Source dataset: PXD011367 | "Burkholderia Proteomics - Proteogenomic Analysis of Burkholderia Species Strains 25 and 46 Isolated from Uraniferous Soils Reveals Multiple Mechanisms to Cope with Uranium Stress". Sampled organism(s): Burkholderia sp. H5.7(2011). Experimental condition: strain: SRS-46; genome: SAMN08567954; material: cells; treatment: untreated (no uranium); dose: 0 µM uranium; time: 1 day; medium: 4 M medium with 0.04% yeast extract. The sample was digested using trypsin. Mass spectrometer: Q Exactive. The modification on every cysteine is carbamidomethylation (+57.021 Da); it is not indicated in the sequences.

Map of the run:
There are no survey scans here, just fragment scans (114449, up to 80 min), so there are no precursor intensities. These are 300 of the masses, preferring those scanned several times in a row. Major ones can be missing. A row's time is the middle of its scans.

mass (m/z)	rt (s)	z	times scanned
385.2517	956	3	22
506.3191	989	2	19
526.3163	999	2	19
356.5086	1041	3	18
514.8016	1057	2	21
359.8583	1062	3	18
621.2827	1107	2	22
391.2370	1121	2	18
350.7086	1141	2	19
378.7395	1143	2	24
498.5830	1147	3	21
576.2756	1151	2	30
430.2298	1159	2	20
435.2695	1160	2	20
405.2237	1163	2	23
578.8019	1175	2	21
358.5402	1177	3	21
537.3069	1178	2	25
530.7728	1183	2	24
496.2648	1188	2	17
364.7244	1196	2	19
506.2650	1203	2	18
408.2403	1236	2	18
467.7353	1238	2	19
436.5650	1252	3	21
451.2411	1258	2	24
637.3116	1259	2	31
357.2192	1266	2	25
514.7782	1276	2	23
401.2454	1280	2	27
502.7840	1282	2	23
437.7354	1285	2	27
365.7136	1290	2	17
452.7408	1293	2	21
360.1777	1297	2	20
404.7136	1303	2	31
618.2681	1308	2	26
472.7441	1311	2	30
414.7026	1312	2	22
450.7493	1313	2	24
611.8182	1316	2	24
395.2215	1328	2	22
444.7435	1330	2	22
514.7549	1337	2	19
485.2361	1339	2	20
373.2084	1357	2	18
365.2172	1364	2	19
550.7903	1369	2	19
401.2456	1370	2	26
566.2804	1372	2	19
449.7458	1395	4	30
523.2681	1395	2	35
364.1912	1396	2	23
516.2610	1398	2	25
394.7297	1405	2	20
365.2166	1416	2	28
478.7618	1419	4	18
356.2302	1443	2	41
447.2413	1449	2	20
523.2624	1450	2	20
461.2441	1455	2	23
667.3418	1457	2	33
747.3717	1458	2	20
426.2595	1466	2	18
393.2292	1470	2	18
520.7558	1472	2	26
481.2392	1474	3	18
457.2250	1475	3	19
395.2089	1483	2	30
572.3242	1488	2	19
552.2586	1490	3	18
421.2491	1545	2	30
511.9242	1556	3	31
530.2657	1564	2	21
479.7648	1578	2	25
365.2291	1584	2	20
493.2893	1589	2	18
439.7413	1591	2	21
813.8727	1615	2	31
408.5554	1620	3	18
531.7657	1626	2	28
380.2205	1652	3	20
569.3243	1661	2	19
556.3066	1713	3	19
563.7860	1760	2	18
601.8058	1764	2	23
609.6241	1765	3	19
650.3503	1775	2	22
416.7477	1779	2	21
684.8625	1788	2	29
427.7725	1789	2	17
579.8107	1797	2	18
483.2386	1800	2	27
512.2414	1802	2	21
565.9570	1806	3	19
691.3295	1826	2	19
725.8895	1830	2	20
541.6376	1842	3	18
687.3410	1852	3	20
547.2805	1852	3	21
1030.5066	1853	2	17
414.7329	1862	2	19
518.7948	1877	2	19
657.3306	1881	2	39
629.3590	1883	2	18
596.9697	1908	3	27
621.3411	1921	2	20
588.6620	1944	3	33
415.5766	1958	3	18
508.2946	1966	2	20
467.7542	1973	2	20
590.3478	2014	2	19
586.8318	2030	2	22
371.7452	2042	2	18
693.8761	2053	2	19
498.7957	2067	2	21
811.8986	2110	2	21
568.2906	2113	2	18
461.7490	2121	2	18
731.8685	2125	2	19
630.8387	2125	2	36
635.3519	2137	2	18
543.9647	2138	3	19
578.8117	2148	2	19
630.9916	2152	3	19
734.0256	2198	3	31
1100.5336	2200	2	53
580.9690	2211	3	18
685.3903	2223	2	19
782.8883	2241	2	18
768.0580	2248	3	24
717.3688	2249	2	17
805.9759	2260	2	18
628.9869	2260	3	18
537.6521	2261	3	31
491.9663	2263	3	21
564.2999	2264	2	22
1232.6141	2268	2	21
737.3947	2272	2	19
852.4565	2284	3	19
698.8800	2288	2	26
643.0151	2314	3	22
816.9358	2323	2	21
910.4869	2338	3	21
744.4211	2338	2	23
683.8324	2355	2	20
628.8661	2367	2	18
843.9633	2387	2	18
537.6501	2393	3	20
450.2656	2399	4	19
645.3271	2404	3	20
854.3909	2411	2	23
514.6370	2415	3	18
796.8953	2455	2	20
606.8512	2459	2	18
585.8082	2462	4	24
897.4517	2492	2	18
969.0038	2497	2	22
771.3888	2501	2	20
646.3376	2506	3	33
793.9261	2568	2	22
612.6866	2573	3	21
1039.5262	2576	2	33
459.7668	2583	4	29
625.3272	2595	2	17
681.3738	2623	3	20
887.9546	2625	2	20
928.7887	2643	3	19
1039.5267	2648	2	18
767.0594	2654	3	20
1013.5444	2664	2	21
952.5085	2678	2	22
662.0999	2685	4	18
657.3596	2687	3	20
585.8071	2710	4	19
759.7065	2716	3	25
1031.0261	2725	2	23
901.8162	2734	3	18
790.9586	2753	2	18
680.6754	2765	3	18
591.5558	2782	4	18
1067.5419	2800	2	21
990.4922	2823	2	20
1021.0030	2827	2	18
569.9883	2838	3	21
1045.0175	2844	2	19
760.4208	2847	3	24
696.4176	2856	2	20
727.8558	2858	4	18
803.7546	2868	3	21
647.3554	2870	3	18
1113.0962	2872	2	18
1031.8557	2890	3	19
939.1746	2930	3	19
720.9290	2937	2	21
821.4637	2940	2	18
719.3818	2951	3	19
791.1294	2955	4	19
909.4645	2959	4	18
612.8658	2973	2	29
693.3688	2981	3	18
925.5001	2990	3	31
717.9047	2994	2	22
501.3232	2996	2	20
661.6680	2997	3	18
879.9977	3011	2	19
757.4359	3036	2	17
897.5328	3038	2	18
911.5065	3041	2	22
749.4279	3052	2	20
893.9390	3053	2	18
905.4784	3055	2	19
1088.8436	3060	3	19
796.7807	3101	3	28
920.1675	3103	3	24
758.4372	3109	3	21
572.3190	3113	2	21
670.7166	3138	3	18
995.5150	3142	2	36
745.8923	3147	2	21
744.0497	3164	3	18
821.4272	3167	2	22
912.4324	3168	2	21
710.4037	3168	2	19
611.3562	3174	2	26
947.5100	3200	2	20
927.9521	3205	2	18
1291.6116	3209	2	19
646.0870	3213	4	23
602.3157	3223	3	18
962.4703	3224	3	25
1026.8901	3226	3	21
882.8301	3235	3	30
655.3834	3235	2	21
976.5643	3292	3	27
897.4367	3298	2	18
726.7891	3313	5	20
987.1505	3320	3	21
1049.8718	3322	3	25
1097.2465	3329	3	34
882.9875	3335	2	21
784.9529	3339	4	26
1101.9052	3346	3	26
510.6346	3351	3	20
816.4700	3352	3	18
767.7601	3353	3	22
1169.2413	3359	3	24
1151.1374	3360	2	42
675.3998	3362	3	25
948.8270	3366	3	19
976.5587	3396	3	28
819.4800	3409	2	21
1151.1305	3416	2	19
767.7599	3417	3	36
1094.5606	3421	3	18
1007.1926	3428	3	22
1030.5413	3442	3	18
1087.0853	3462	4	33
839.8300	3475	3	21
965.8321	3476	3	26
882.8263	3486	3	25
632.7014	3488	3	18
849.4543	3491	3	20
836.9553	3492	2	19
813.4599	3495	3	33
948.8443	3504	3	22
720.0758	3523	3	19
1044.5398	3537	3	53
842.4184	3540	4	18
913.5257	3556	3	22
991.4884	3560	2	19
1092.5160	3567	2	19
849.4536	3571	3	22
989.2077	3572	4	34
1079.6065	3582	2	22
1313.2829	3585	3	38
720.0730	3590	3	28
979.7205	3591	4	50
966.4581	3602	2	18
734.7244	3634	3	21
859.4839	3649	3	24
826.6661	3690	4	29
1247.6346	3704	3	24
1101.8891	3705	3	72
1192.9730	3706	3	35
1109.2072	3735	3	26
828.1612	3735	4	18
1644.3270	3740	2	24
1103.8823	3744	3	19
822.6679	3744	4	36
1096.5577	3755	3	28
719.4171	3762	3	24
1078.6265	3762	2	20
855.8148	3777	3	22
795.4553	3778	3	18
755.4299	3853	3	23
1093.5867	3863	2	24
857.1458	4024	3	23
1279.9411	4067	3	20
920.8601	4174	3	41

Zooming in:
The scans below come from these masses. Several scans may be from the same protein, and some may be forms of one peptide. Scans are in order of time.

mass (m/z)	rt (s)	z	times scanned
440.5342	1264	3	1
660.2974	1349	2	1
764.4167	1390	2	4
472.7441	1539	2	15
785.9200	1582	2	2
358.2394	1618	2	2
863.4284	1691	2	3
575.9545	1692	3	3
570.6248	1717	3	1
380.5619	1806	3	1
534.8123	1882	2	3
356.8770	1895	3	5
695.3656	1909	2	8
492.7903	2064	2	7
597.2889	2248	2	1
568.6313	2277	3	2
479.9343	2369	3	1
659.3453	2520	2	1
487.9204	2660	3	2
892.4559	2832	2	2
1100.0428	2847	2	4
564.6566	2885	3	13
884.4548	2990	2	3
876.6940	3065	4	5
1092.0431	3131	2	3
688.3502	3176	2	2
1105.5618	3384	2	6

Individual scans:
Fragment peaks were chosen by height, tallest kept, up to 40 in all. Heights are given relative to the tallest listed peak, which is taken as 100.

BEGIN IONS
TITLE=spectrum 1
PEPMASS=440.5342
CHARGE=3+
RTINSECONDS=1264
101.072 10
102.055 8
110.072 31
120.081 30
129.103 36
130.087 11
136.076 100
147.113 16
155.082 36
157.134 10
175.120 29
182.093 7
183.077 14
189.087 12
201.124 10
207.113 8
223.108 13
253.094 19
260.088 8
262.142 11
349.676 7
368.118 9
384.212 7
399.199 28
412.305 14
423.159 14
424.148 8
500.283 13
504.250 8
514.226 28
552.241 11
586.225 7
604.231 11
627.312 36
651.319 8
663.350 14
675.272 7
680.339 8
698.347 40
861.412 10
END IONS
Assigned peaks: 101.072 a1, 110.072 immonium H, 129.103 y1-H2O, 130.087 y1-NH3, 136.076 immonium Y, 147.113 y1, 182.093 b2-H2O, 183.077 b2-NH3, 253.094 internal DH, 260.088 internal DGS, 262.142 y2, 349.676 y6^2+, 368.118 internal DHD, 399.199 y3, 514.226 y4, 552.241 y10-NH3^2+, 604.231 b6-H2O, 627.312 y5, 675.272 b7-H2O, 680.339 y6-H2O, 698.347 y6, 861.412 y7
Top hit: QADGSYALDHDK
Confidence: confident
Source protein: Ribonucleoside-diphosphate reductase (WK53_14700, A0AAW3N9J5, Burkholderia ubonensis)

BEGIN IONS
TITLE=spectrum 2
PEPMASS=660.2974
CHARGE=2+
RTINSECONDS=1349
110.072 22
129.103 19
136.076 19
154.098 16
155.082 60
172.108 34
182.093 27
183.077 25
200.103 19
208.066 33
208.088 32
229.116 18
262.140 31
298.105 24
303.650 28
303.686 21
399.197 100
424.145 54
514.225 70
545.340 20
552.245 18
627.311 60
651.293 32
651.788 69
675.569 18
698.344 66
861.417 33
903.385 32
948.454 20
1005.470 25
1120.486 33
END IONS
Same neutral mass as scan 1, at another charge. Shared peaks include that scan's y2, y3, y4, y5, y6 and y7.
Assigned peaks: 110.072 immonium H, 129.103 y1-H2O, 136.076 immonium Y, 172.108 a2, 182.093 b2-H2O, 183.077 b2-NH3, 200.103 b2, 262.140 y2, 298.105 b3-NH3, 399.197 y3, 514.225 y4, 552.245 y10-NH3^2+, 627.311 y5, 651.293 p-H2O^2+, 651.788 p-NH3^2+, 698.344 y6, 861.417 y7, 903.385 b9-H2O, 948.454 y8, 1005.470 y9, 1120.486 y10
Top hit: QADGSYALDHDK
Confidence: confident
Source protein: Ribonucleoside-diphosphate reductase (WK53_14700, A0AAW3N9J5, Burkholderia ubonensis)

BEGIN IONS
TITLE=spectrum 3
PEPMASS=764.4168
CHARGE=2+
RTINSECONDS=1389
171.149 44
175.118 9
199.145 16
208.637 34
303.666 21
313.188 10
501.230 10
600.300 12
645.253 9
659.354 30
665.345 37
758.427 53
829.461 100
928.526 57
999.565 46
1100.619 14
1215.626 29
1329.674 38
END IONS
Assigned peaks: 171.149 a2, 175.118 y1, 199.145 b2, 313.188 b3, 600.300 b6, 659.354 y6, 665.345 y13^2+, 758.427 y7, 829.461 y8, 928.526 y9, 999.565 y10, 1100.619 y11, 1215.626 y12, 1329.674 y13
Top hit: VVNDTAVAVNQGGKR
Confidence: confident
Source protein: Ribonucleoside-diphosphate reductase (WK53_14700, A0AAW3N9J5, Burkholderia ubonensis)

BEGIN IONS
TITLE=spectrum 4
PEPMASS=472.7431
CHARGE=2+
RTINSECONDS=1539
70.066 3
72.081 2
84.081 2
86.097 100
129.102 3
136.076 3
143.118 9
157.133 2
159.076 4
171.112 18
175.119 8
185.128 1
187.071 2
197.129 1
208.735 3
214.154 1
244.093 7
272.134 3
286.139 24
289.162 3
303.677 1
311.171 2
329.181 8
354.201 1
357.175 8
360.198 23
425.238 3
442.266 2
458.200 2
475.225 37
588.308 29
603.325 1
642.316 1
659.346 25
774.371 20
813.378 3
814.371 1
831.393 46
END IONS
Assigned peaks: 86.097 immonium L/I, 143.118 a2, 157.133 internal AL-CO, 159.076 internal DA-CO, 171.112 b2, 175.119 y1, 185.128 internal AL, 187.071 internal DA, 244.093 internal GDA, 272.134 y2-NH3, 286.139 b3, 289.162 y2, 329.181 a4, 357.175 b4, 360.198 y3, 458.200 y4-NH3, 475.225 y4, 588.308 y5, 642.316 y6-NH3, 659.346 y6, 774.371 y7, 813.378 y8-H2O, 814.371 y8-NH3, 831.393 y8
Top hit: LGDALDANR
Confidence: confident
Source protein: Ribonucleoside-diphosphate reductase (WK53_14700, A0AAW3N9J5, Burkholderia ubonensis)

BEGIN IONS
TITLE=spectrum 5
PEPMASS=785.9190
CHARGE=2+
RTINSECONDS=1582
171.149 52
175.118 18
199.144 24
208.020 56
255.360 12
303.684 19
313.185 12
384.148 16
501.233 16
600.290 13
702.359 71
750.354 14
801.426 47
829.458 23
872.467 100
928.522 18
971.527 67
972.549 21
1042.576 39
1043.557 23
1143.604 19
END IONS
Against scan 3, this peptide measures about 43.00 Da heavier. The peaks in common include that scan's b2, b3, b6 and y1. Moved by the same mass: scan 3's y6 to 702.359, y7 to 801.426, y8 to 872.467, y9 to 971.527, y10 to 1042.576.
Assigned peaks: 171.149 a2, 175.118 y1, 199.144 b2, 313.185 b3, 600.290 b6, 702.359 y6, 801.426 y7, 872.467 y8, 971.527 y9, 1042.576 y10, 1143.604 y11
Top hit: VVNDTAVAVNQGGK(+43.01)R
Confidence: fairly confident
Source protein: Ribonucleoside-diphosphate reductase (WK53_14700, A0AAW3N9J5, Burkholderia ubonensis)

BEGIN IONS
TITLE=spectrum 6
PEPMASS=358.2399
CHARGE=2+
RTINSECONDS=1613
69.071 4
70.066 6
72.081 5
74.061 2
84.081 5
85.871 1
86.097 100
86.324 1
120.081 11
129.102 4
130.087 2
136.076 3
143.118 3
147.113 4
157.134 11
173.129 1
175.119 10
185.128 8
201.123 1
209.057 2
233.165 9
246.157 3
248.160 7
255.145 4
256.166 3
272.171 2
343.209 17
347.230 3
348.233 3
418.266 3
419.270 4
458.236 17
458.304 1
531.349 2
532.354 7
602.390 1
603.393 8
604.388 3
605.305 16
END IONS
Assigned peaks: 72.081 immonium V, 74.061 immonium T, 84.081 immonium K-NH3, 86.097 immonium L/I, 129.102 y1-H2O, 130.087 y1-NH3, 147.113 y1, 157.134 a2, 185.128 b2, 201.123 y4-NH3^2+, 248.160 y2, 256.166 internal AIA, 347.230 y3, 418.266 y4, 531.349 y5, 602.390 y6
Top hit: IAIAVTK
Confidence: fairly confident
Source protein: Ribonucleoside-diphosphate reductase (WK53_14700, A0AAW3N9J5, Burkholderia ubonensis)

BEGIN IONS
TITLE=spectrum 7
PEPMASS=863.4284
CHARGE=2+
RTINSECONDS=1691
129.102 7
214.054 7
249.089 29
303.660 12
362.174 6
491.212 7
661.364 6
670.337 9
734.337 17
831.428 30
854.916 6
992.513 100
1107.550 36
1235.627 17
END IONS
Assigned peaks: 249.089 b2, 362.174 b3, 491.212 b4, 661.364 y6, 670.337 b6-CH4SO, 734.337 b6, 831.428 p-CH4SO^2+, 854.916 p-NH3^2+, 992.513 y9, 1107.550 y10, 1235.627 y11
Top hit: TM(+15.99)IEKDPAYSQVTAR
Confidence: fairly confident
Source protein: Ribonucleoside-diphosphate reductase (WK53_14700, A0AAW3N9J5, Burkholderia ubonensis)

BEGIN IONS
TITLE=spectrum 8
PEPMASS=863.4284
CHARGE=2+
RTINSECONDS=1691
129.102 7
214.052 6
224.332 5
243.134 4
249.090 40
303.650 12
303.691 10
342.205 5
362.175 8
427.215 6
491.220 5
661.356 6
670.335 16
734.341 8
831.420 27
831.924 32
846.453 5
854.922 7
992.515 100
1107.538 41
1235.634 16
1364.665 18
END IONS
The same precursor as scan 7 and at about the same time. Shared peaks include scan 7's b2, b3, b4, b6, y6, y9, y10 and y11.
Assigned peaks: 243.134 internal IE, 249.090 b2, 362.175 b3, 427.215 b4-CH4SO, 491.220 b4, 661.356 y6, 670.335 b6-CH4SO, 734.341 b6, 854.922 p-NH3^2+, 992.515 y9, 1107.538 y10, 1235.634 y11, 1364.665 y12
Top hit: TM(+15.99)IEKDPAYSQVTAR
Confidence: fairly confident
Source protein: Ribonucleoside-diphosphate reductase (WK53_14700, A0AAW3N9J5, Burkholderia ubonensis)

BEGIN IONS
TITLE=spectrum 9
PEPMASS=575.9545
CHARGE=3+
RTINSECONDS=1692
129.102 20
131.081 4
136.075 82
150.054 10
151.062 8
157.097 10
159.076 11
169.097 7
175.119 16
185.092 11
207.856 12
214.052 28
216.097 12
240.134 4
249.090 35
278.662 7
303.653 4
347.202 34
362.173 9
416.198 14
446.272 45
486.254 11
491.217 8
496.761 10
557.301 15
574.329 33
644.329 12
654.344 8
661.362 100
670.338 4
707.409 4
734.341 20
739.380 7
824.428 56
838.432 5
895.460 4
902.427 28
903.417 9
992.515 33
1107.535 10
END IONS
The same neutral mass as scan 7, in a different charge state and at about the same time. Recurring here: scan 7's b2, b3, b4, b6, y6, y9 and y10.
Assigned peaks: 136.075 immonium Y, 169.097 internal PA, 175.119 y1, 185.092 b2-CH4SO, 216.097 internal SQ, 249.090 b2, 278.662 y5-H2O^2+, 347.202 y3, 362.173 b3, 416.198 b7^2+, 446.272 y4, 486.254 internal IEKD, 491.217 b4, 496.761 y9^2+, 557.301 y5-NH3, 574.329 y5, 644.329 y6-NH3, 661.362 y6, 670.338 b6-CH4SO, 734.341 b6, 739.380 y13^2+, 824.428 y7, 838.432 b8-CH4SO, 895.460 y8, 902.427 b8, 992.515 y9, 1107.535 y10
Top hit: TM(+15.99)IEKDPAYSQVTAR
Confidence: confident
Source protein: Ribonucleoside-diphosphate reductase (WK53_14700, A0AAW3N9J5, Burkholderia ubonensis)

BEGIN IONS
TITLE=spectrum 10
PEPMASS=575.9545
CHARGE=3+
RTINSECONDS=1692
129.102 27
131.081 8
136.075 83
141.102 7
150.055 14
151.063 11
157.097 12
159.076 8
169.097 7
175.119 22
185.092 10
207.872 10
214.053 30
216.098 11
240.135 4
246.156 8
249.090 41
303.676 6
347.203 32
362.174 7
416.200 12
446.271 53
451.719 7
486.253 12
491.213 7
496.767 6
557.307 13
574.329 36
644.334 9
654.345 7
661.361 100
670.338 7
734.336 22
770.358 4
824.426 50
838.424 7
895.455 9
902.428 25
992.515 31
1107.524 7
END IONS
The same precursor as scan 9 and at about the same time. The peaks in common include that scan's y1, y3, y4, y5, y6, y7, y8 and y9.
Assigned peaks: 136.075 immonium Y, 141.102 internal PA-CO, 169.097 internal PA, 175.119 y1, 185.092 b2-CH4SO, 216.098 internal SQ, 246.156 y2, 249.090 b2, 347.203 y3, 362.174 b3, 416.200 b7^2+, 446.271 y4, 451.719 b8^2+, 486.253 internal IEKD, 491.213 b4, 557.307 y5-NH3, 574.329 y5, 644.334 y6-NH3, 661.361 y6, 670.338 b6-CH4SO, 734.336 b6, 824.426 y7, 838.424 b8-CH4SO, 895.455 y8, 902.428 b8, 992.515 y9
Top hit: TM(+15.99)IEKDPAYSQVTAR
Confidence: confident
Source protein: Ribonucleoside-diphosphate reductase (WK53_14700, A0AAW3N9J5, Burkholderia ubonensis)

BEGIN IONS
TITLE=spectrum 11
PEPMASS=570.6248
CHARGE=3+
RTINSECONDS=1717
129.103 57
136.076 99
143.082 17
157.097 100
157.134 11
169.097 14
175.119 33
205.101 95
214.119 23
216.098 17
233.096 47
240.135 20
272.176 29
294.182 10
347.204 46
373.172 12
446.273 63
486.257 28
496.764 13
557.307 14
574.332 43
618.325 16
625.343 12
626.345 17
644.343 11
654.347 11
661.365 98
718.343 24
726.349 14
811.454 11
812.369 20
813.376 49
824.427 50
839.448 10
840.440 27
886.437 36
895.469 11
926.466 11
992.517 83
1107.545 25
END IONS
Against scan 9, this peptide measures about 15.99 Da lighter. Shared peaks include that scan's y4, y5, y6, y7, y8, y9, y9^2+ and y10. Shifted by that mass: scan 9's b2 to 233.096, b6 to 718.343, b8 to 886.437.
Assigned peaks: 136.076 immonium Y, 169.097 internal PA, 175.119 y1, 205.101 a2, 216.098 internal SQ, 233.096 b2, 347.204 y3, 373.172 internal EKD, 446.273 y4, 486.257 internal IEKD, 496.764 y9^2+, 557.307 y5-NH3, 574.332 y5, 618.325 y11^2+, 644.343 y6-NH3, 661.365 y6, 718.343 b6, 824.427 y7, 886.437 b8, 895.469 y8, 992.517 y9, 1107.545 y10
Top hit: TMIEKDPAYSQVTAR
Confidence: confident
Source protein: Ribonucleoside-diphosphate reductase (WK53_14700, A0AAW3N9J5, Burkholderia ubonensis)

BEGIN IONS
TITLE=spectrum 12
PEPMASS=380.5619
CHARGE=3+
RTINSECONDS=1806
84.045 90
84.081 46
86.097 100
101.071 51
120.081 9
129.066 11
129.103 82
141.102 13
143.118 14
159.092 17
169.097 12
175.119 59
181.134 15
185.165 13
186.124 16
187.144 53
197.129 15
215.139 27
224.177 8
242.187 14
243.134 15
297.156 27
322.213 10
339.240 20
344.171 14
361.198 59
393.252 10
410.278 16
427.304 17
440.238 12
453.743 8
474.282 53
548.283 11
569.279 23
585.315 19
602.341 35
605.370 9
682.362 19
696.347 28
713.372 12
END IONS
Assigned peaks: 84.045 immonium Q-NH3, 84.081 immonium K-NH3, 86.097 immonium L/I, 101.071 immonium Q, 141.102 internal PA-CO, 159.092 immonium W, 169.097 internal PA, 175.119 y1, 197.129 b4-NH3^2+, 224.177 b2-H2O, 242.187 b2, 297.156 internal PAQ, 322.213 b3-NH3, 339.240 b3, 344.171 y2-NH3, 361.198 y2, 393.252 b4-NH3, 410.278 b4, 474.282 y3, 585.315 y4-NH3, 602.341 y4, 713.372 y5-NH3
Top hit: KIPAQQLWR
Confidence: confident
Source protein: Ribonucleoside-diphosphate reductase (WK53_14700, A0AAW3N9J5, Burkholderia ubonensis)

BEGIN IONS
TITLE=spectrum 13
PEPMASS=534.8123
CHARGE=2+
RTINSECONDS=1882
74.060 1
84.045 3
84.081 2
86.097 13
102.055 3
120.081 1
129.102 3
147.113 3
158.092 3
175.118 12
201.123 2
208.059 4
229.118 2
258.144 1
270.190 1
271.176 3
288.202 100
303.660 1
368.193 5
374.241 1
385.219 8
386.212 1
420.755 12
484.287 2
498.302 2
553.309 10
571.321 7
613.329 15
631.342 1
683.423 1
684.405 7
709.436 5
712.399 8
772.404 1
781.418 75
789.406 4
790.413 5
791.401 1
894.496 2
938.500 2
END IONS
Assigned peaks: 86.097 immonium L/I, 158.092 y1-NH3, 175.118 y1, 201.123 a2, 229.118 b2, 270.190 y2-H2O, 271.176 y2-NH3, 288.202 y2, 368.193 b3-NH3, 385.219 b3, 420.755 y7^2+, 498.302 b4, 553.309 y5-H2O, 571.321 y5, 684.405 y6, 781.418 b7, 894.496 b8, 938.500 y8-NH3
Top hit: IDRIPADLR
Confidence: confident
Source protein: a variant or close relative of Ribonucleoside-diphosphate reductase (WK53_14700, A0AAW3N9J5, Burkholderia ubonensis)
Likely interfering peptide: RVEVEVVGTQEVQK (3+, m/z 533.96): 147.113 y1, 374.241 y3, 484.287 b4, 613.329 b5, 631.342 y5, 712.399 b6, 789.406 y7

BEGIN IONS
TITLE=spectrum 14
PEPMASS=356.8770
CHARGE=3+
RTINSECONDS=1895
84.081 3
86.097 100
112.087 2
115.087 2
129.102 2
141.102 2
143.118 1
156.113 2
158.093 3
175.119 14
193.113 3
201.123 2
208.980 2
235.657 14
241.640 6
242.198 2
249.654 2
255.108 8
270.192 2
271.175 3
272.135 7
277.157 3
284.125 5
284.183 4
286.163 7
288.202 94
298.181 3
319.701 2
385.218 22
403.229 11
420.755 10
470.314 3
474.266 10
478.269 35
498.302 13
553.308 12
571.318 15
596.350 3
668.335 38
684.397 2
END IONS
The same neutral mass as scan 13, at another charge and at about the same time. Recurring here: scan 13's b3, b4, y1, y2, y5, y6 and y7^2+.
Assigned peaks: 86.097 immonium L/I, 112.087 immonium R-NH3, 158.093 y1-NH3, 175.119 y1, 193.113 b3^2+, 201.123 a2, 249.654 b4^2+, 270.192 y2-H2O, 271.175 y2-NH3, 272.135 internal DR, 277.157 y5-H2O^2+, 284.125 internal PAD, 286.163 y5^2+, 288.202 y2, 298.181 b5^2+, 385.218 b3, 403.229 y3, 420.755 y7^2+, 474.266 y4, 478.269 y8^2+, 498.302 b4, 553.308 y5-H2O, 571.318 y5, 684.397 y6
Top hit: IDRIPADLR
Confidence: confident
Source protein: a variant or close relative of Ribonucleoside-diphosphate reductase (WK53_14700, A0AAW3N9J5, Burkholderia ubonensis)

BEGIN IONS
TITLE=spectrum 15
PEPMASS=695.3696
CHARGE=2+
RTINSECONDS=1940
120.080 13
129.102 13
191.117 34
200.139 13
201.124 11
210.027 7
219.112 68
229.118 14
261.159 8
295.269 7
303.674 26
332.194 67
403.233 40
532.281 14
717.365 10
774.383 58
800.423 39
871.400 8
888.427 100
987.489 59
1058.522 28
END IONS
Assigned peaks: 120.080 immonium F, 191.117 a2, 219.112 b2, 261.159 internal FL, 332.194 b3, 403.233 b4, 532.281 y6, 717.365 y8, 774.383 y9, 871.400 y10-NH3, 888.427 y10, 987.489 y11, 1058.522 y12
Top hit: AFLAVNGGQGAASAR
Confidence: confident
Source protein: Ribonucleoside-diphosphate reductase (WK53_14700, A0AAW3N9J5, Burkholderia ubonensis)

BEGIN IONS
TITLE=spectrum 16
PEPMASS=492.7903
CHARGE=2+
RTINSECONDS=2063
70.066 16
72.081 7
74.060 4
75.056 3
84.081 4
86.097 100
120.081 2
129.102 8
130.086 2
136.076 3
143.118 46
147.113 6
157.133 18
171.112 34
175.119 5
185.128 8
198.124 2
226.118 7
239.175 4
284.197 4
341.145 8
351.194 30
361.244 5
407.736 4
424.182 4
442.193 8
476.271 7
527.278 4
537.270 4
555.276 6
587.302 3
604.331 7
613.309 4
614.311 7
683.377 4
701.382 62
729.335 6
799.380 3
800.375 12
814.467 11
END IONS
Assigned peaks: 70.066 immonium P, 74.060 immonium T, 84.081 immonium K-NH3, 86.097 immonium L/I, 129.102 y1-H2O, 130.086 y1-NH3, 143.118 a2, 147.113 y1, 171.112 b2, 198.124 internal PQ-CO, 226.118 internal PQ, 284.197 b3, 341.145 internal PQD, 351.194 y6^2+, 361.244 y3, 407.736 y7^2+, 442.193 internal PQDT, 476.271 y4, 555.276 internal PQDTL, 587.302 y5-NH3, 604.331 y5, 683.377 y6-H2O, 701.382 y6, 814.467 y7
Top hit: GILPQDTLK
Confidence: confident
Source protein: Ribonucleoside-diphosphate reductase (WK53_14700, A0AAW3N9J5, Burkholderia ubonensis)

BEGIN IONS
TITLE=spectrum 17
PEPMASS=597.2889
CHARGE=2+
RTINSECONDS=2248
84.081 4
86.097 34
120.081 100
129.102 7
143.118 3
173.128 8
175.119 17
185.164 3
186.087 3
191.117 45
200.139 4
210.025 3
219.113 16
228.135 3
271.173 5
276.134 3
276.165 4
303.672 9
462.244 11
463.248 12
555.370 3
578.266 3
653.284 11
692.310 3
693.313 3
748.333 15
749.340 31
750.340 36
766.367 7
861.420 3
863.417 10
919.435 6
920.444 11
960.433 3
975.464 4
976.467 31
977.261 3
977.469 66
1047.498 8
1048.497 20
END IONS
Assigned peaks: 86.097 immonium L/I, 120.081 immonium F, 175.119 y1, 186.087 internal AGG, 191.117 a2, 219.113 b2, 228.135 internal GGL, 276.134 b3, 276.165 y2, 462.244 y3, 748.333 y6, 861.420 y7, 975.464 y9
Top hit: FAGGLGNDWTR
Confidence: confident
Source protein: Ribonucleoside-diphosphate reductase (WK53_14700, A0AAW3N9J5, Burkholderia ubonensis)

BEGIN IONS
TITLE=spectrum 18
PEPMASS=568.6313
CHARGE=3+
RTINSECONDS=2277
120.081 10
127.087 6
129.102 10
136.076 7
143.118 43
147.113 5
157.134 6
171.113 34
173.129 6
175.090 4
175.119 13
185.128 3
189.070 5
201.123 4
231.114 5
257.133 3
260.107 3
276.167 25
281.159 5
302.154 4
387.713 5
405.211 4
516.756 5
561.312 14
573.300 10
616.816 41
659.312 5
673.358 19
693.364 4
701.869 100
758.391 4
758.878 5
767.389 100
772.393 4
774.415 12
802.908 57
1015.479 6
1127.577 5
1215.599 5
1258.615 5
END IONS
Assigned peaks: 143.118 a2, 171.113 b2, 173.129 internal LS-CO, 175.119 y1, 189.070 internal MG, 201.123 internal LS, 260.107 internal AMG, 276.167 y2, 281.159 y4^2+, 302.154 b3, 405.211 y3, 516.756 y8^2+, 561.312 y4, 573.300 y9^2+, 616.816 y10^2+, 659.312 y5-NH3, 673.358 y11^2+, 701.869 y12^2+, 758.878 y13-NH3^2+, 767.389 y13^2+, 772.393 y6-NH3, 802.908 y14^2+, 1015.479 y8-NH3, 1127.577 y9-H2O, 1215.599 y10-NH3
Top hit: VAMGLSLNEIDRETR
Confidence: confident
Source protein: a variant or close relative of Ribonucleoside-diphosphate reductase (WK53_14700, A0AAW3N9J5, Burkholderia ubonensis)

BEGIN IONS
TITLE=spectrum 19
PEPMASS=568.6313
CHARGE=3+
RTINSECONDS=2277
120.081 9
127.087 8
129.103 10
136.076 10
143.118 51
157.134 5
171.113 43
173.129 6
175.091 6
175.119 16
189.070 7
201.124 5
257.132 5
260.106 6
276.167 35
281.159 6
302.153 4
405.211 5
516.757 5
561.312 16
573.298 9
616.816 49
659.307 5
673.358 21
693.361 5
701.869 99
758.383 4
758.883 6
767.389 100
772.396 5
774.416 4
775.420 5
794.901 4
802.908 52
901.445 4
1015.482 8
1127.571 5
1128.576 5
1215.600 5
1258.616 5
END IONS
The same precursor as scan 18 and at about the same time. The peaks in common include scan 18's y4^2+, y8^2+, y9^2+, y10^2+, y11^2+, y12^2+, y13^2+ and y14^2+.
Assigned peaks: 143.118 a2, 171.113 b2, 173.129 internal LS-CO, 175.119 y1, 189.070 internal MG, 201.124 internal LS, 260.106 internal AMG, 276.167 y2, 281.159 y4^2+, 302.153 b3, 405.211 y3, 516.757 y8^2+, 561.312 y4, 573.298 y9^2+, 616.816 y10^2+, 659.307 y5-NH3, 673.358 y11^2+, 693.361 y12-NH3^2+, 701.869 y12^2+, 758.383 y13-H2O^2+, 758.883 y13-NH3^2+, 767.389 y13^2+, 772.396 y6-NH3, 802.908 y14^2+, 901.445 y7-NH3, 1015.482 y8-NH3, 1128.576 y9-NH3, 1215.600 y10-NH3
Top hit: VAMGLSLNEIDRETR
Confidence: confident
Source protein: a variant or close relative of Ribonucleoside-diphosphate reductase (WK53_14700, A0AAW3N9J5, Burkholderia ubonensis)

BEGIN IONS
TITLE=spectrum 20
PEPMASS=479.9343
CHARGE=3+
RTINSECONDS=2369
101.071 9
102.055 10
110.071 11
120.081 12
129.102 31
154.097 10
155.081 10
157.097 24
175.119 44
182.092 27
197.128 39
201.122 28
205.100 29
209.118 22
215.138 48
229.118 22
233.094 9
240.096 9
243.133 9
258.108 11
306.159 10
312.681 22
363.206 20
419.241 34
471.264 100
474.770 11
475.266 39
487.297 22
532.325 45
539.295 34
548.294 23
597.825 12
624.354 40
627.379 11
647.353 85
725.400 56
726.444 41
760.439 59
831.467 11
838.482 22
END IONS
Assigned peaks: 101.071 immonium Q, 102.055 a1, 110.071 immonium H, 175.119 y1, 215.138 a2, 243.133 b2, 312.681 y5^2+, 363.206 y6^2+, 474.770 y8-H2O^2+, 475.266 y8-NH3^2+, 487.297 y4, 539.295 y9-H2O^2+, 548.294 y9^2+, 597.825 y10^2+, 624.354 y5, 725.400 y6, 838.482 y7
Top hit: ELVEQLTHNVVR selected as M+1
Confidence: confident
Source protein: Ribonucleoside-diphosphate reductase (WK53_14700, A0AAW3N9J5, Burkholderia ubonensis)

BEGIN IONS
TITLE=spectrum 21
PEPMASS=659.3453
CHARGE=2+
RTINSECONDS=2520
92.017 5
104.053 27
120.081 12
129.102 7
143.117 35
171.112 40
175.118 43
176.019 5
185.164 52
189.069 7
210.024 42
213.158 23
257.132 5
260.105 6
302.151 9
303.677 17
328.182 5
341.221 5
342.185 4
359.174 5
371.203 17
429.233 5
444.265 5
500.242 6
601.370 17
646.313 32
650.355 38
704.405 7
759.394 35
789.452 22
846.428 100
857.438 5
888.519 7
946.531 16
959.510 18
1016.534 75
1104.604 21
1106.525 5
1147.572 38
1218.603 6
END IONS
Compared with scan 18, this peptide measures about 386.20 Da lighter. The peaks in common include scan 18's b2, b3 and y1.
Assigned peaks: 104.053 immonium M, 143.117 a2, 171.112 b2, 175.118 y1, 189.069 internal MG, 260.105 internal AMG, 302.151 b3, 359.174 b4, 646.313 y5, 759.394 y6, 846.428 y7, 959.510 y8, 1016.534 y9, 1147.572 y10, 1218.603 y11
Top hit: VAMGLSLNEIDR
Confidence: confident
Source protein: Ribonucleoside-diphosphate reductase (WK53_14700, A0AAW3N9J5, Burkholderia ubonensis)
Likely interfering peptide: RVDEIPFVVSR (2+, m/z 658.87): 371.203 b3, 500.242 b4, 704.405 y6, 946.531 y8

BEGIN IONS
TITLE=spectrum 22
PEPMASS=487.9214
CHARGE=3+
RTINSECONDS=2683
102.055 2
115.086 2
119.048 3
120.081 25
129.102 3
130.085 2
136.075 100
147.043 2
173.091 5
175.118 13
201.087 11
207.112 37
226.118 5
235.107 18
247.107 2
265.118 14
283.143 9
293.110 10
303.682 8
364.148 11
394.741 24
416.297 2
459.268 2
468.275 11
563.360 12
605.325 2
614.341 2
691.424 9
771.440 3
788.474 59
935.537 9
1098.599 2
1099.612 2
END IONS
Assigned peaks: 102.055 immonium E, 120.081 immonium F, 136.075 immonium Y, 173.091 internal AE-CO, 175.118 y1, 201.087 internal AE, 207.112 a2, 226.118 internal PQ, 235.107 b2, 265.118 internal EY-CO, 293.110 internal EY, 364.148 b3, 394.741 y6^2+, 416.297 y3, 468.275 y7^2+, 563.360 y4, 605.325 y9-H2O^2+, 691.424 y5, 771.440 y6-NH3, 788.474 y6, 935.537 y7, 1098.599 y8, 1099.612 y8 isotope
Top hit: YAEYFPQFLKR
Confidence: confident
Source protein: Ribonucleoside-diphosphate reductase (WK53_14700, A0AAW3N9J5, Burkholderia ubonensis)

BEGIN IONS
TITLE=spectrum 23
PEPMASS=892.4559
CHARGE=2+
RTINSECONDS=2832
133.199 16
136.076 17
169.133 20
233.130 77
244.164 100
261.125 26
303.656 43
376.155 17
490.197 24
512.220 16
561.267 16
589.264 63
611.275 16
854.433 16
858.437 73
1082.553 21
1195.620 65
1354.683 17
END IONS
Assigned peaks: 136.076 immonium Y, 233.130 a2, 244.164 y2, 261.125 b2, 376.155 b3, 490.197 b4, 561.267 a5, 589.264 b5, 854.433 y7, 1082.553 y9, 1195.620 y10
Top hit: M(+15.99)LDNVIDINYYAVPK
Confidence: confident
Source protein: Ribonucleoside-diphosphate reductase (WK53_14700, A0AAW3N9J5, Burkholderia ubonensis)

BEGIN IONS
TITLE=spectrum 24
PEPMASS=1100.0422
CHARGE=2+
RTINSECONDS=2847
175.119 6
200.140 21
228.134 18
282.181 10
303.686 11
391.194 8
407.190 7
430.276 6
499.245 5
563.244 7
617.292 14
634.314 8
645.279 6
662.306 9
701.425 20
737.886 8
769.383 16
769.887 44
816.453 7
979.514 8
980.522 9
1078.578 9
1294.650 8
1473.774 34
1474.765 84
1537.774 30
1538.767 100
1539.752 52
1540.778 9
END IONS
Assigned peaks: 175.119 y1, 200.140 a2, 228.134 b2, 391.194 b3, 430.276 y4, 563.244 b5, 634.314 a6, 645.279 b6-NH3, 662.306 b6, 701.425 y7, 769.383 y14^2+, 816.453 y8, 979.514 y9, 980.522 y9 isotope, 1078.578 y10, 1537.774 y14
Top hit: NLYDGVPM(+15.99)SQVYDSAILAAR
Confidence: confident
Source protein: Ribonucleoside-diphosphate reductase (WK53_14700, A0AAW3N9J5, Burkholderia ubonensis)

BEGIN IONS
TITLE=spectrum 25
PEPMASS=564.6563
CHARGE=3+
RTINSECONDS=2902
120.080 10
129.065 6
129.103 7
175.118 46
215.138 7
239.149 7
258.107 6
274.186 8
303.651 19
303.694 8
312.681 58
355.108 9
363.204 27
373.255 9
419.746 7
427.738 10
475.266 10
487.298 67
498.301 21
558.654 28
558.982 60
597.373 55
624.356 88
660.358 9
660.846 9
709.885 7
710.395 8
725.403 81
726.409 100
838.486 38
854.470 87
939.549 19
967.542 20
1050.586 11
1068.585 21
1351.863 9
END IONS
Assigned peaks: 120.080 b2-NH3^2+, 175.118 y1, 215.138 internal LT, 239.149 b2-NH3, 258.107 internal EQ, 274.186 y2, 312.681 y5^2+, 363.204 y6^2+, 373.255 y3, 419.746 y7^2+, 427.738 b7^2+, 475.266 y8-NH3^2+, 487.298 y4, 498.301 b4, 558.654 p-H2O^3+, 558.982 p-NH3^3+, 597.373 b5, 624.356 y5, 660.358 b11^2+, 709.885 b12^2+, 725.403 y6, 726.409 b6, 838.486 y7, 854.470 b7, 967.542 b8, 1050.586 b9-H2O
Top hit: VRELVEQLTHNVVR
Confidence: confident
Source protein: Ribonucleoside-diphosphate reductase (WK53_14700, A0AAW3N9J5, Burkholderia ubonensis)

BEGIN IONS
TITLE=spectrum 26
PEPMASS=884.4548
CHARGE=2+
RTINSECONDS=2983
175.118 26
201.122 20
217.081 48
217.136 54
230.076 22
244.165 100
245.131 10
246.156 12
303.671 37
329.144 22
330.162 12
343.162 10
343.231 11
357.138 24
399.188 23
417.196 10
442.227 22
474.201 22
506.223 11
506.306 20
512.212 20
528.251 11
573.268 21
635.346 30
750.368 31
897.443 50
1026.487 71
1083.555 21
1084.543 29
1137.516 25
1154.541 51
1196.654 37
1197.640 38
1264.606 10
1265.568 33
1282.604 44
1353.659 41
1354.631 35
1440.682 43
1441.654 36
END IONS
Against scan 23, this peptide measures about 16.00 Da lighter. Shared peaks include that scan's y2. Moved by the same mass: that scan's b2 to 245.131, b4 to 474.201, b5 to 573.268.
Assigned peaks: 217.136 a2, 244.165 y2, 245.131 b2, 329.144 internal DNV, 343.162 internal LDN, 343.231 y3, 442.227 internal LDNV, 474.201 b4, 506.223 internal DINY, 512.212 internal NYYA, 573.268 b5, 897.443 b8-NH3, 1354.631 b11
Top hit: MLDNVIDINYYAVPK
Confidence: fairly confident
Source protein: Ribonucleoside-diphosphate reductase (WK53_14700, A0AAW3N9J5, Burkholderia ubonensis)
Likely interfering peptide: TDISAQQEFDEFLAR (2+, m/z 885.42): 175.118 y1, 217.081 b2, 246.156 y2, 417.196 b4, 506.306 y4, 635.346 y5, 1026.487 y8, 1154.541 y9, 1282.604 y10

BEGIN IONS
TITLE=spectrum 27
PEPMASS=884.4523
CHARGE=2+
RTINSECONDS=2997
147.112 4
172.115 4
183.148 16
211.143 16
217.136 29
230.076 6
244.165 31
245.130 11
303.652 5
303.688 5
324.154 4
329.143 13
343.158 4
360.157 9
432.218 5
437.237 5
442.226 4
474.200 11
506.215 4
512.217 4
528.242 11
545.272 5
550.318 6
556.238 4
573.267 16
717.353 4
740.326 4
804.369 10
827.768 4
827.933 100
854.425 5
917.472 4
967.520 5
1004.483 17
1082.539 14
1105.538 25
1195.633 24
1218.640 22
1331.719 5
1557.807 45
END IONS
Same precursor as scan 26 and at about the same time. Shared peaks include scan 26's b2, b4, b5 and y2.
Assigned peaks: 147.112 y1, 217.136 a2, 244.165 y2, 245.130 b2, 329.143 internal DNV, 343.158 internal LDN, 360.157 b3, 442.226 internal LDNV, 474.200 b4, 545.272 a5, 556.238 b5-NH3, 573.267 b5, 967.520 y8, 1082.539 y9, 1195.633 y10
Top hit: MLDNVIDINYYAVPK
Confidence: confident
Source protein: Ribonucleoside-diphosphate reductase (WK53_14700, A0AAW3N9J5, Burkholderia ubonensis)
Likely interfering peptide: IPPEILTSLSGIDEAGR (2+, m/z 884.48): 211.143 b2, 432.218 y4, 437.237 b4, 550.318 b5, 717.353 y7, 1105.538 y11, 1557.807 y15

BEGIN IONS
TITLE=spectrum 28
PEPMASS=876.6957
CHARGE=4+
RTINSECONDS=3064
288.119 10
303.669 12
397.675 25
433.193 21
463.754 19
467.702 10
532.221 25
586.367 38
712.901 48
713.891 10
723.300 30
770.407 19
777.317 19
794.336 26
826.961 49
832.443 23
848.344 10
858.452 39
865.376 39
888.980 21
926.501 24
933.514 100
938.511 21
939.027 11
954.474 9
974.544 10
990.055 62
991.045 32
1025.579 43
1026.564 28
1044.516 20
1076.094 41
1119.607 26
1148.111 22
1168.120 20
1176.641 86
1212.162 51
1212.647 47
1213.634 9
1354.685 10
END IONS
Assigned peaks: 397.675 b8^2+, 433.193 b9^2+, 586.367 y5, 723.300 b7, 777.317 b8-NH3, 794.336 b8, 826.961 y15^2+, 848.344 b9-NH3, 865.376 b9, 933.514 y17^2+, 990.055 y18^2+, 1119.607 y21^2+
Top hit: QHAGEEAAAAGGESTTGINVVDNGVTRPLDLNALR
Confidence: tentative
Source protein: a variant or close relative of Ribonucleoside-diphosphate reductase (WK53_14700, A0AAW3N9J5, Burkholderia ubonensis), if the peptide is right

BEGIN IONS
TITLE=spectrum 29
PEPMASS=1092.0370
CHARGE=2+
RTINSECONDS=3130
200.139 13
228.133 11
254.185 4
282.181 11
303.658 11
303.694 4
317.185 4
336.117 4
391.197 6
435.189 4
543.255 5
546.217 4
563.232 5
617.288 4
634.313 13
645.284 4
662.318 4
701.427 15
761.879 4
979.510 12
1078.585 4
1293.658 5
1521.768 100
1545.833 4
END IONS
Compared with scan 24, the neutral mass is about 16.01 Da lighter. Shared peaks include scan 24's b2, b3, b6, y7, y9 and y10. Shifted by that mass: that scan's y14 to 1521.768.
Assigned peaks: 200.139 a2, 228.133 b2, 336.117 internal YDG, 391.197 b3, 435.189 internal YDGV, 543.255 internal PMSQV, 546.217 b5-NH3, 634.313 a6, 645.284 b6-NH3, 662.318 b6, 701.427 y7, 979.510 y9, 1078.585 y10, 1521.768 y14
Top hit: NLYDGVPMSQVYDSAILAAR
Confidence: fairly confident
Source protein: Ribonucleoside-diphosphate reductase (WK53_14700, A0AAW3N9J5, Burkholderia ubonensis)

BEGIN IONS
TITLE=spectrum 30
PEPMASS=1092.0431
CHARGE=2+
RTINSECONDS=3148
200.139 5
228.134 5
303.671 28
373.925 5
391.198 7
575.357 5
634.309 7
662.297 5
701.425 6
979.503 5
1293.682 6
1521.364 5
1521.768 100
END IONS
Same precursor as scan 29 and at about the same time. Recurring here: that scan's b2, b3, y7, y9 and y14.
Assigned peaks: 200.139 a2, 228.134 b2, 391.198 b3, 701.425 y7, 979.503 y9, 1293.682 y12, 1521.768 y14
Top hit: NLYDGVPMSQVYDSAILAAR
Confidence: fairly confident
Source protein: Ribonucleoside-diphosphate reductase (WK53_14700, A0AAW3N9J5, Burkholderia ubonensis)

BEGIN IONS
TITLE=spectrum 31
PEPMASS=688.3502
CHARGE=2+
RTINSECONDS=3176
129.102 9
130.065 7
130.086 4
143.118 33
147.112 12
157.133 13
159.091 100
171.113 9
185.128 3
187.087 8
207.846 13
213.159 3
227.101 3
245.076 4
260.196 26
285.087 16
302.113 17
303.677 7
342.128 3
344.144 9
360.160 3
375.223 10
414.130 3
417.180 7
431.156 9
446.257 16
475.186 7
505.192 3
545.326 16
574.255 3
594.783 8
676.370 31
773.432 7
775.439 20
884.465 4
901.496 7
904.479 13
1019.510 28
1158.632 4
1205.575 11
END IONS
Assigned peaks: 129.102 y1-H2O, 130.086 y1-NH3, 143.118 a2, 147.112 y1, 159.091 immonium W, 171.113 b2, 245.076 internal DE, 260.196 y2, 302.113 internal WD, 344.144 internal DEV, 360.160 internal EVM, 375.223 y3, 417.180 internal MVAD, 431.156 internal WDE, 446.257 y4, 475.186 internal DEVM, 545.326 y5, 594.783 y10-NH3^2+, 676.370 y6, 775.439 y7, 904.479 y8, 1019.510 y9, 1205.575 y10
Top hit: GLWDEVMVADLK
Confidence: confident
Source protein: Ribonucleoside-diphosphate reductase (WK53_14700, A0AAW3N9J5, Burkholderia ubonensis)

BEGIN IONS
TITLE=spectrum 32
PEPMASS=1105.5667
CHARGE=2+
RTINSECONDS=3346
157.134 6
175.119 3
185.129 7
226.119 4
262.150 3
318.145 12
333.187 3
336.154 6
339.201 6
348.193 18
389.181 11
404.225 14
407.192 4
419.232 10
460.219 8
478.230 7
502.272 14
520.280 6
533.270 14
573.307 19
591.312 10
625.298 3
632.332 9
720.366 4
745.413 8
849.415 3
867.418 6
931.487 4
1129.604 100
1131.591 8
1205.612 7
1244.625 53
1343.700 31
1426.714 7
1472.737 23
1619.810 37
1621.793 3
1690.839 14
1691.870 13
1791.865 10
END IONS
Assigned peaks: 157.134 a2, 175.119 y1, 185.129 b2, 262.150 y2, 318.145 internal YAT-H2O, 333.187 y3, 336.154 internal YAT, 348.193 b3, 404.225 y4, 407.192 internal YATA, 419.232 b4, 502.272 b5-H2O, 520.280 b5, 533.270 y5, 573.307 b6-H2O, 591.312 b6, 632.332 y6, 720.366 b7-H2O, 745.413 y7, 849.415 b8-H2O, 867.418 b8, 931.487 y8, 1129.604 y10, 1244.625 y11, 1343.700 y12, 1472.737 y13, 1619.810 y14, 1690.839 y15, 1791.865 y16
Top hit: AIYATAFEVDPTWLVEAASR
Confidence: confident
Source protein: Ribonucleoside-diphosphate reductase (WK53_14700, A0AAW3N9J5, Burkholderia ubonensis)

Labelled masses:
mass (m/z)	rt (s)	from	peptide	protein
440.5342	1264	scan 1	QADGSYALDHDK	Ribonucleoside-diphosphate reductase (A0AAW3N9J5)
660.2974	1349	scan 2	QADGSYALDHDK	Ribonucleoside-diphosphate reductase (A0AAW3N9J5)
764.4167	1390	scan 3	VVNDTAVAVNQGGKR	Ribonucleoside-diphosphate reductase (A0AAW3N9J5)
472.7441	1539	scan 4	LGDALDANR	Ribonucleoside-diphosphate reductase (A0AAW3N9J5)
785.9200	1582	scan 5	VVNDTAVAVNQGGK(+43.01)R	Ribonucleoside-diphosphate reductase (A0AAW3N9J5)
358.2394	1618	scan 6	IAIAVTK	Ribonucleoside-diphosphate reductase (A0AAW3N9J5)
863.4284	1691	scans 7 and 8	TM(+15.99)IEKDPAYSQVTAR	Ribonucleoside-diphosphate reductase (A0AAW3N9J5)
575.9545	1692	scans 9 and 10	TM(+15.99)IEKDPAYSQVTAR	Ribonucleoside-diphosphate reductase (A0AAW3N9J5)
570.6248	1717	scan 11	TMIEKDPAYSQVTAR	Ribonucleoside-diphosphate reductase (A0AAW3N9J5)
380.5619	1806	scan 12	KIPAQQLWR	Ribonucleoside-diphosphate reductase (A0AAW3N9J5)
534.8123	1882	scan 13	IDRIPADLR	a variant or close relative of Ribonucleoside-diphosphate reductase (A0AAW3N9J5)
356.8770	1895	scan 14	IDRIPADLR	a variant or close relative of Ribonucleoside-diphosphate reductase (A0AAW3N9J5)
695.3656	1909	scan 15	AFLAVNGGQGAASAR	Ribonucleoside-diphosphate reductase (A0AAW3N9J5)
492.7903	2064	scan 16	GILPQDTLK	Ribonucleoside-diphosphate reductase (A0AAW3N9J5)
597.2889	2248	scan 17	FAGGLGNDWTR	Ribonucleoside-diphosphate reductase (A0AAW3N9J5)
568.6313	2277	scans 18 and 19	VAMGLSLNEIDRETR	a variant or close relative of Ribonucleoside-diphosphate reductase (A0AAW3N9J5)
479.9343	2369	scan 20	ELVEQLTHNVVR selected as M+1	Ribonucleoside-diphosphate reductase (A0AAW3N9J5)
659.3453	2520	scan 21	VAMGLSLNEIDR	Ribonucleoside-diphosphate reductase (A0AAW3N9J5)
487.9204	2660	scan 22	YAEYFPQFLKR	Ribonucleoside-diphosphate reductase (A0AAW3N9J5)
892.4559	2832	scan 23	M(+15.99)LDNVIDINYYAVPK	Ribonucleoside-diphosphate reductase (A0AAW3N9J5)
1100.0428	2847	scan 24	NLYDGVPM(+15.99)SQVYDSAILAAR	Ribonucleoside-diphosphate reductase (A0AAW3N9J5)
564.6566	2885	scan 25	VRELVEQLTHNVVR	Ribonucleoside-diphosphate reductase (A0AAW3N9J5)
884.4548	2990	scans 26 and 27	MLDNVIDINYYAVPK	Ribonucleoside-diphosphate reductase (A0AAW3N9J5)
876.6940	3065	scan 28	QHAGEEAAAAGGESTTGINVVDNGVTRPLDLNALR (uncertain)	a variant or close relative of Ribonucleoside-diphosphate reductase (A0AAW3N9J5), if the peptide is right
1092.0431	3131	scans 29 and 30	NLYDGVPMSQVYDSAILAAR	Ribonucleoside-diphosphate reductase (A0AAW3N9J5)
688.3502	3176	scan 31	GLWDEVMVADLK	Ribonucleoside-diphosphate reductase (A0AAW3N9J5)
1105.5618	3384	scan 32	AIYATAFEVDPTWLVEAASR	Ribonucleoside-diphosphate reductase (A0AAW3N9J5)

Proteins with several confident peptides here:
- Scans 1, 2, 3, 4, 5, 6, 7, 8, 9, 10, 11, 12, 13, 14, 15, 16, 17, 18, 19, 20, 21, 22, 23, 24, 25, 26, 27, 29, 30, 31 and 32: 19 peptides of Ribonucleoside-diphosphate reductase (WK53_14700, A0AAW3N9J5, Burkholderia ubonensis) or of its close relatives. Scan 28 may belong here too.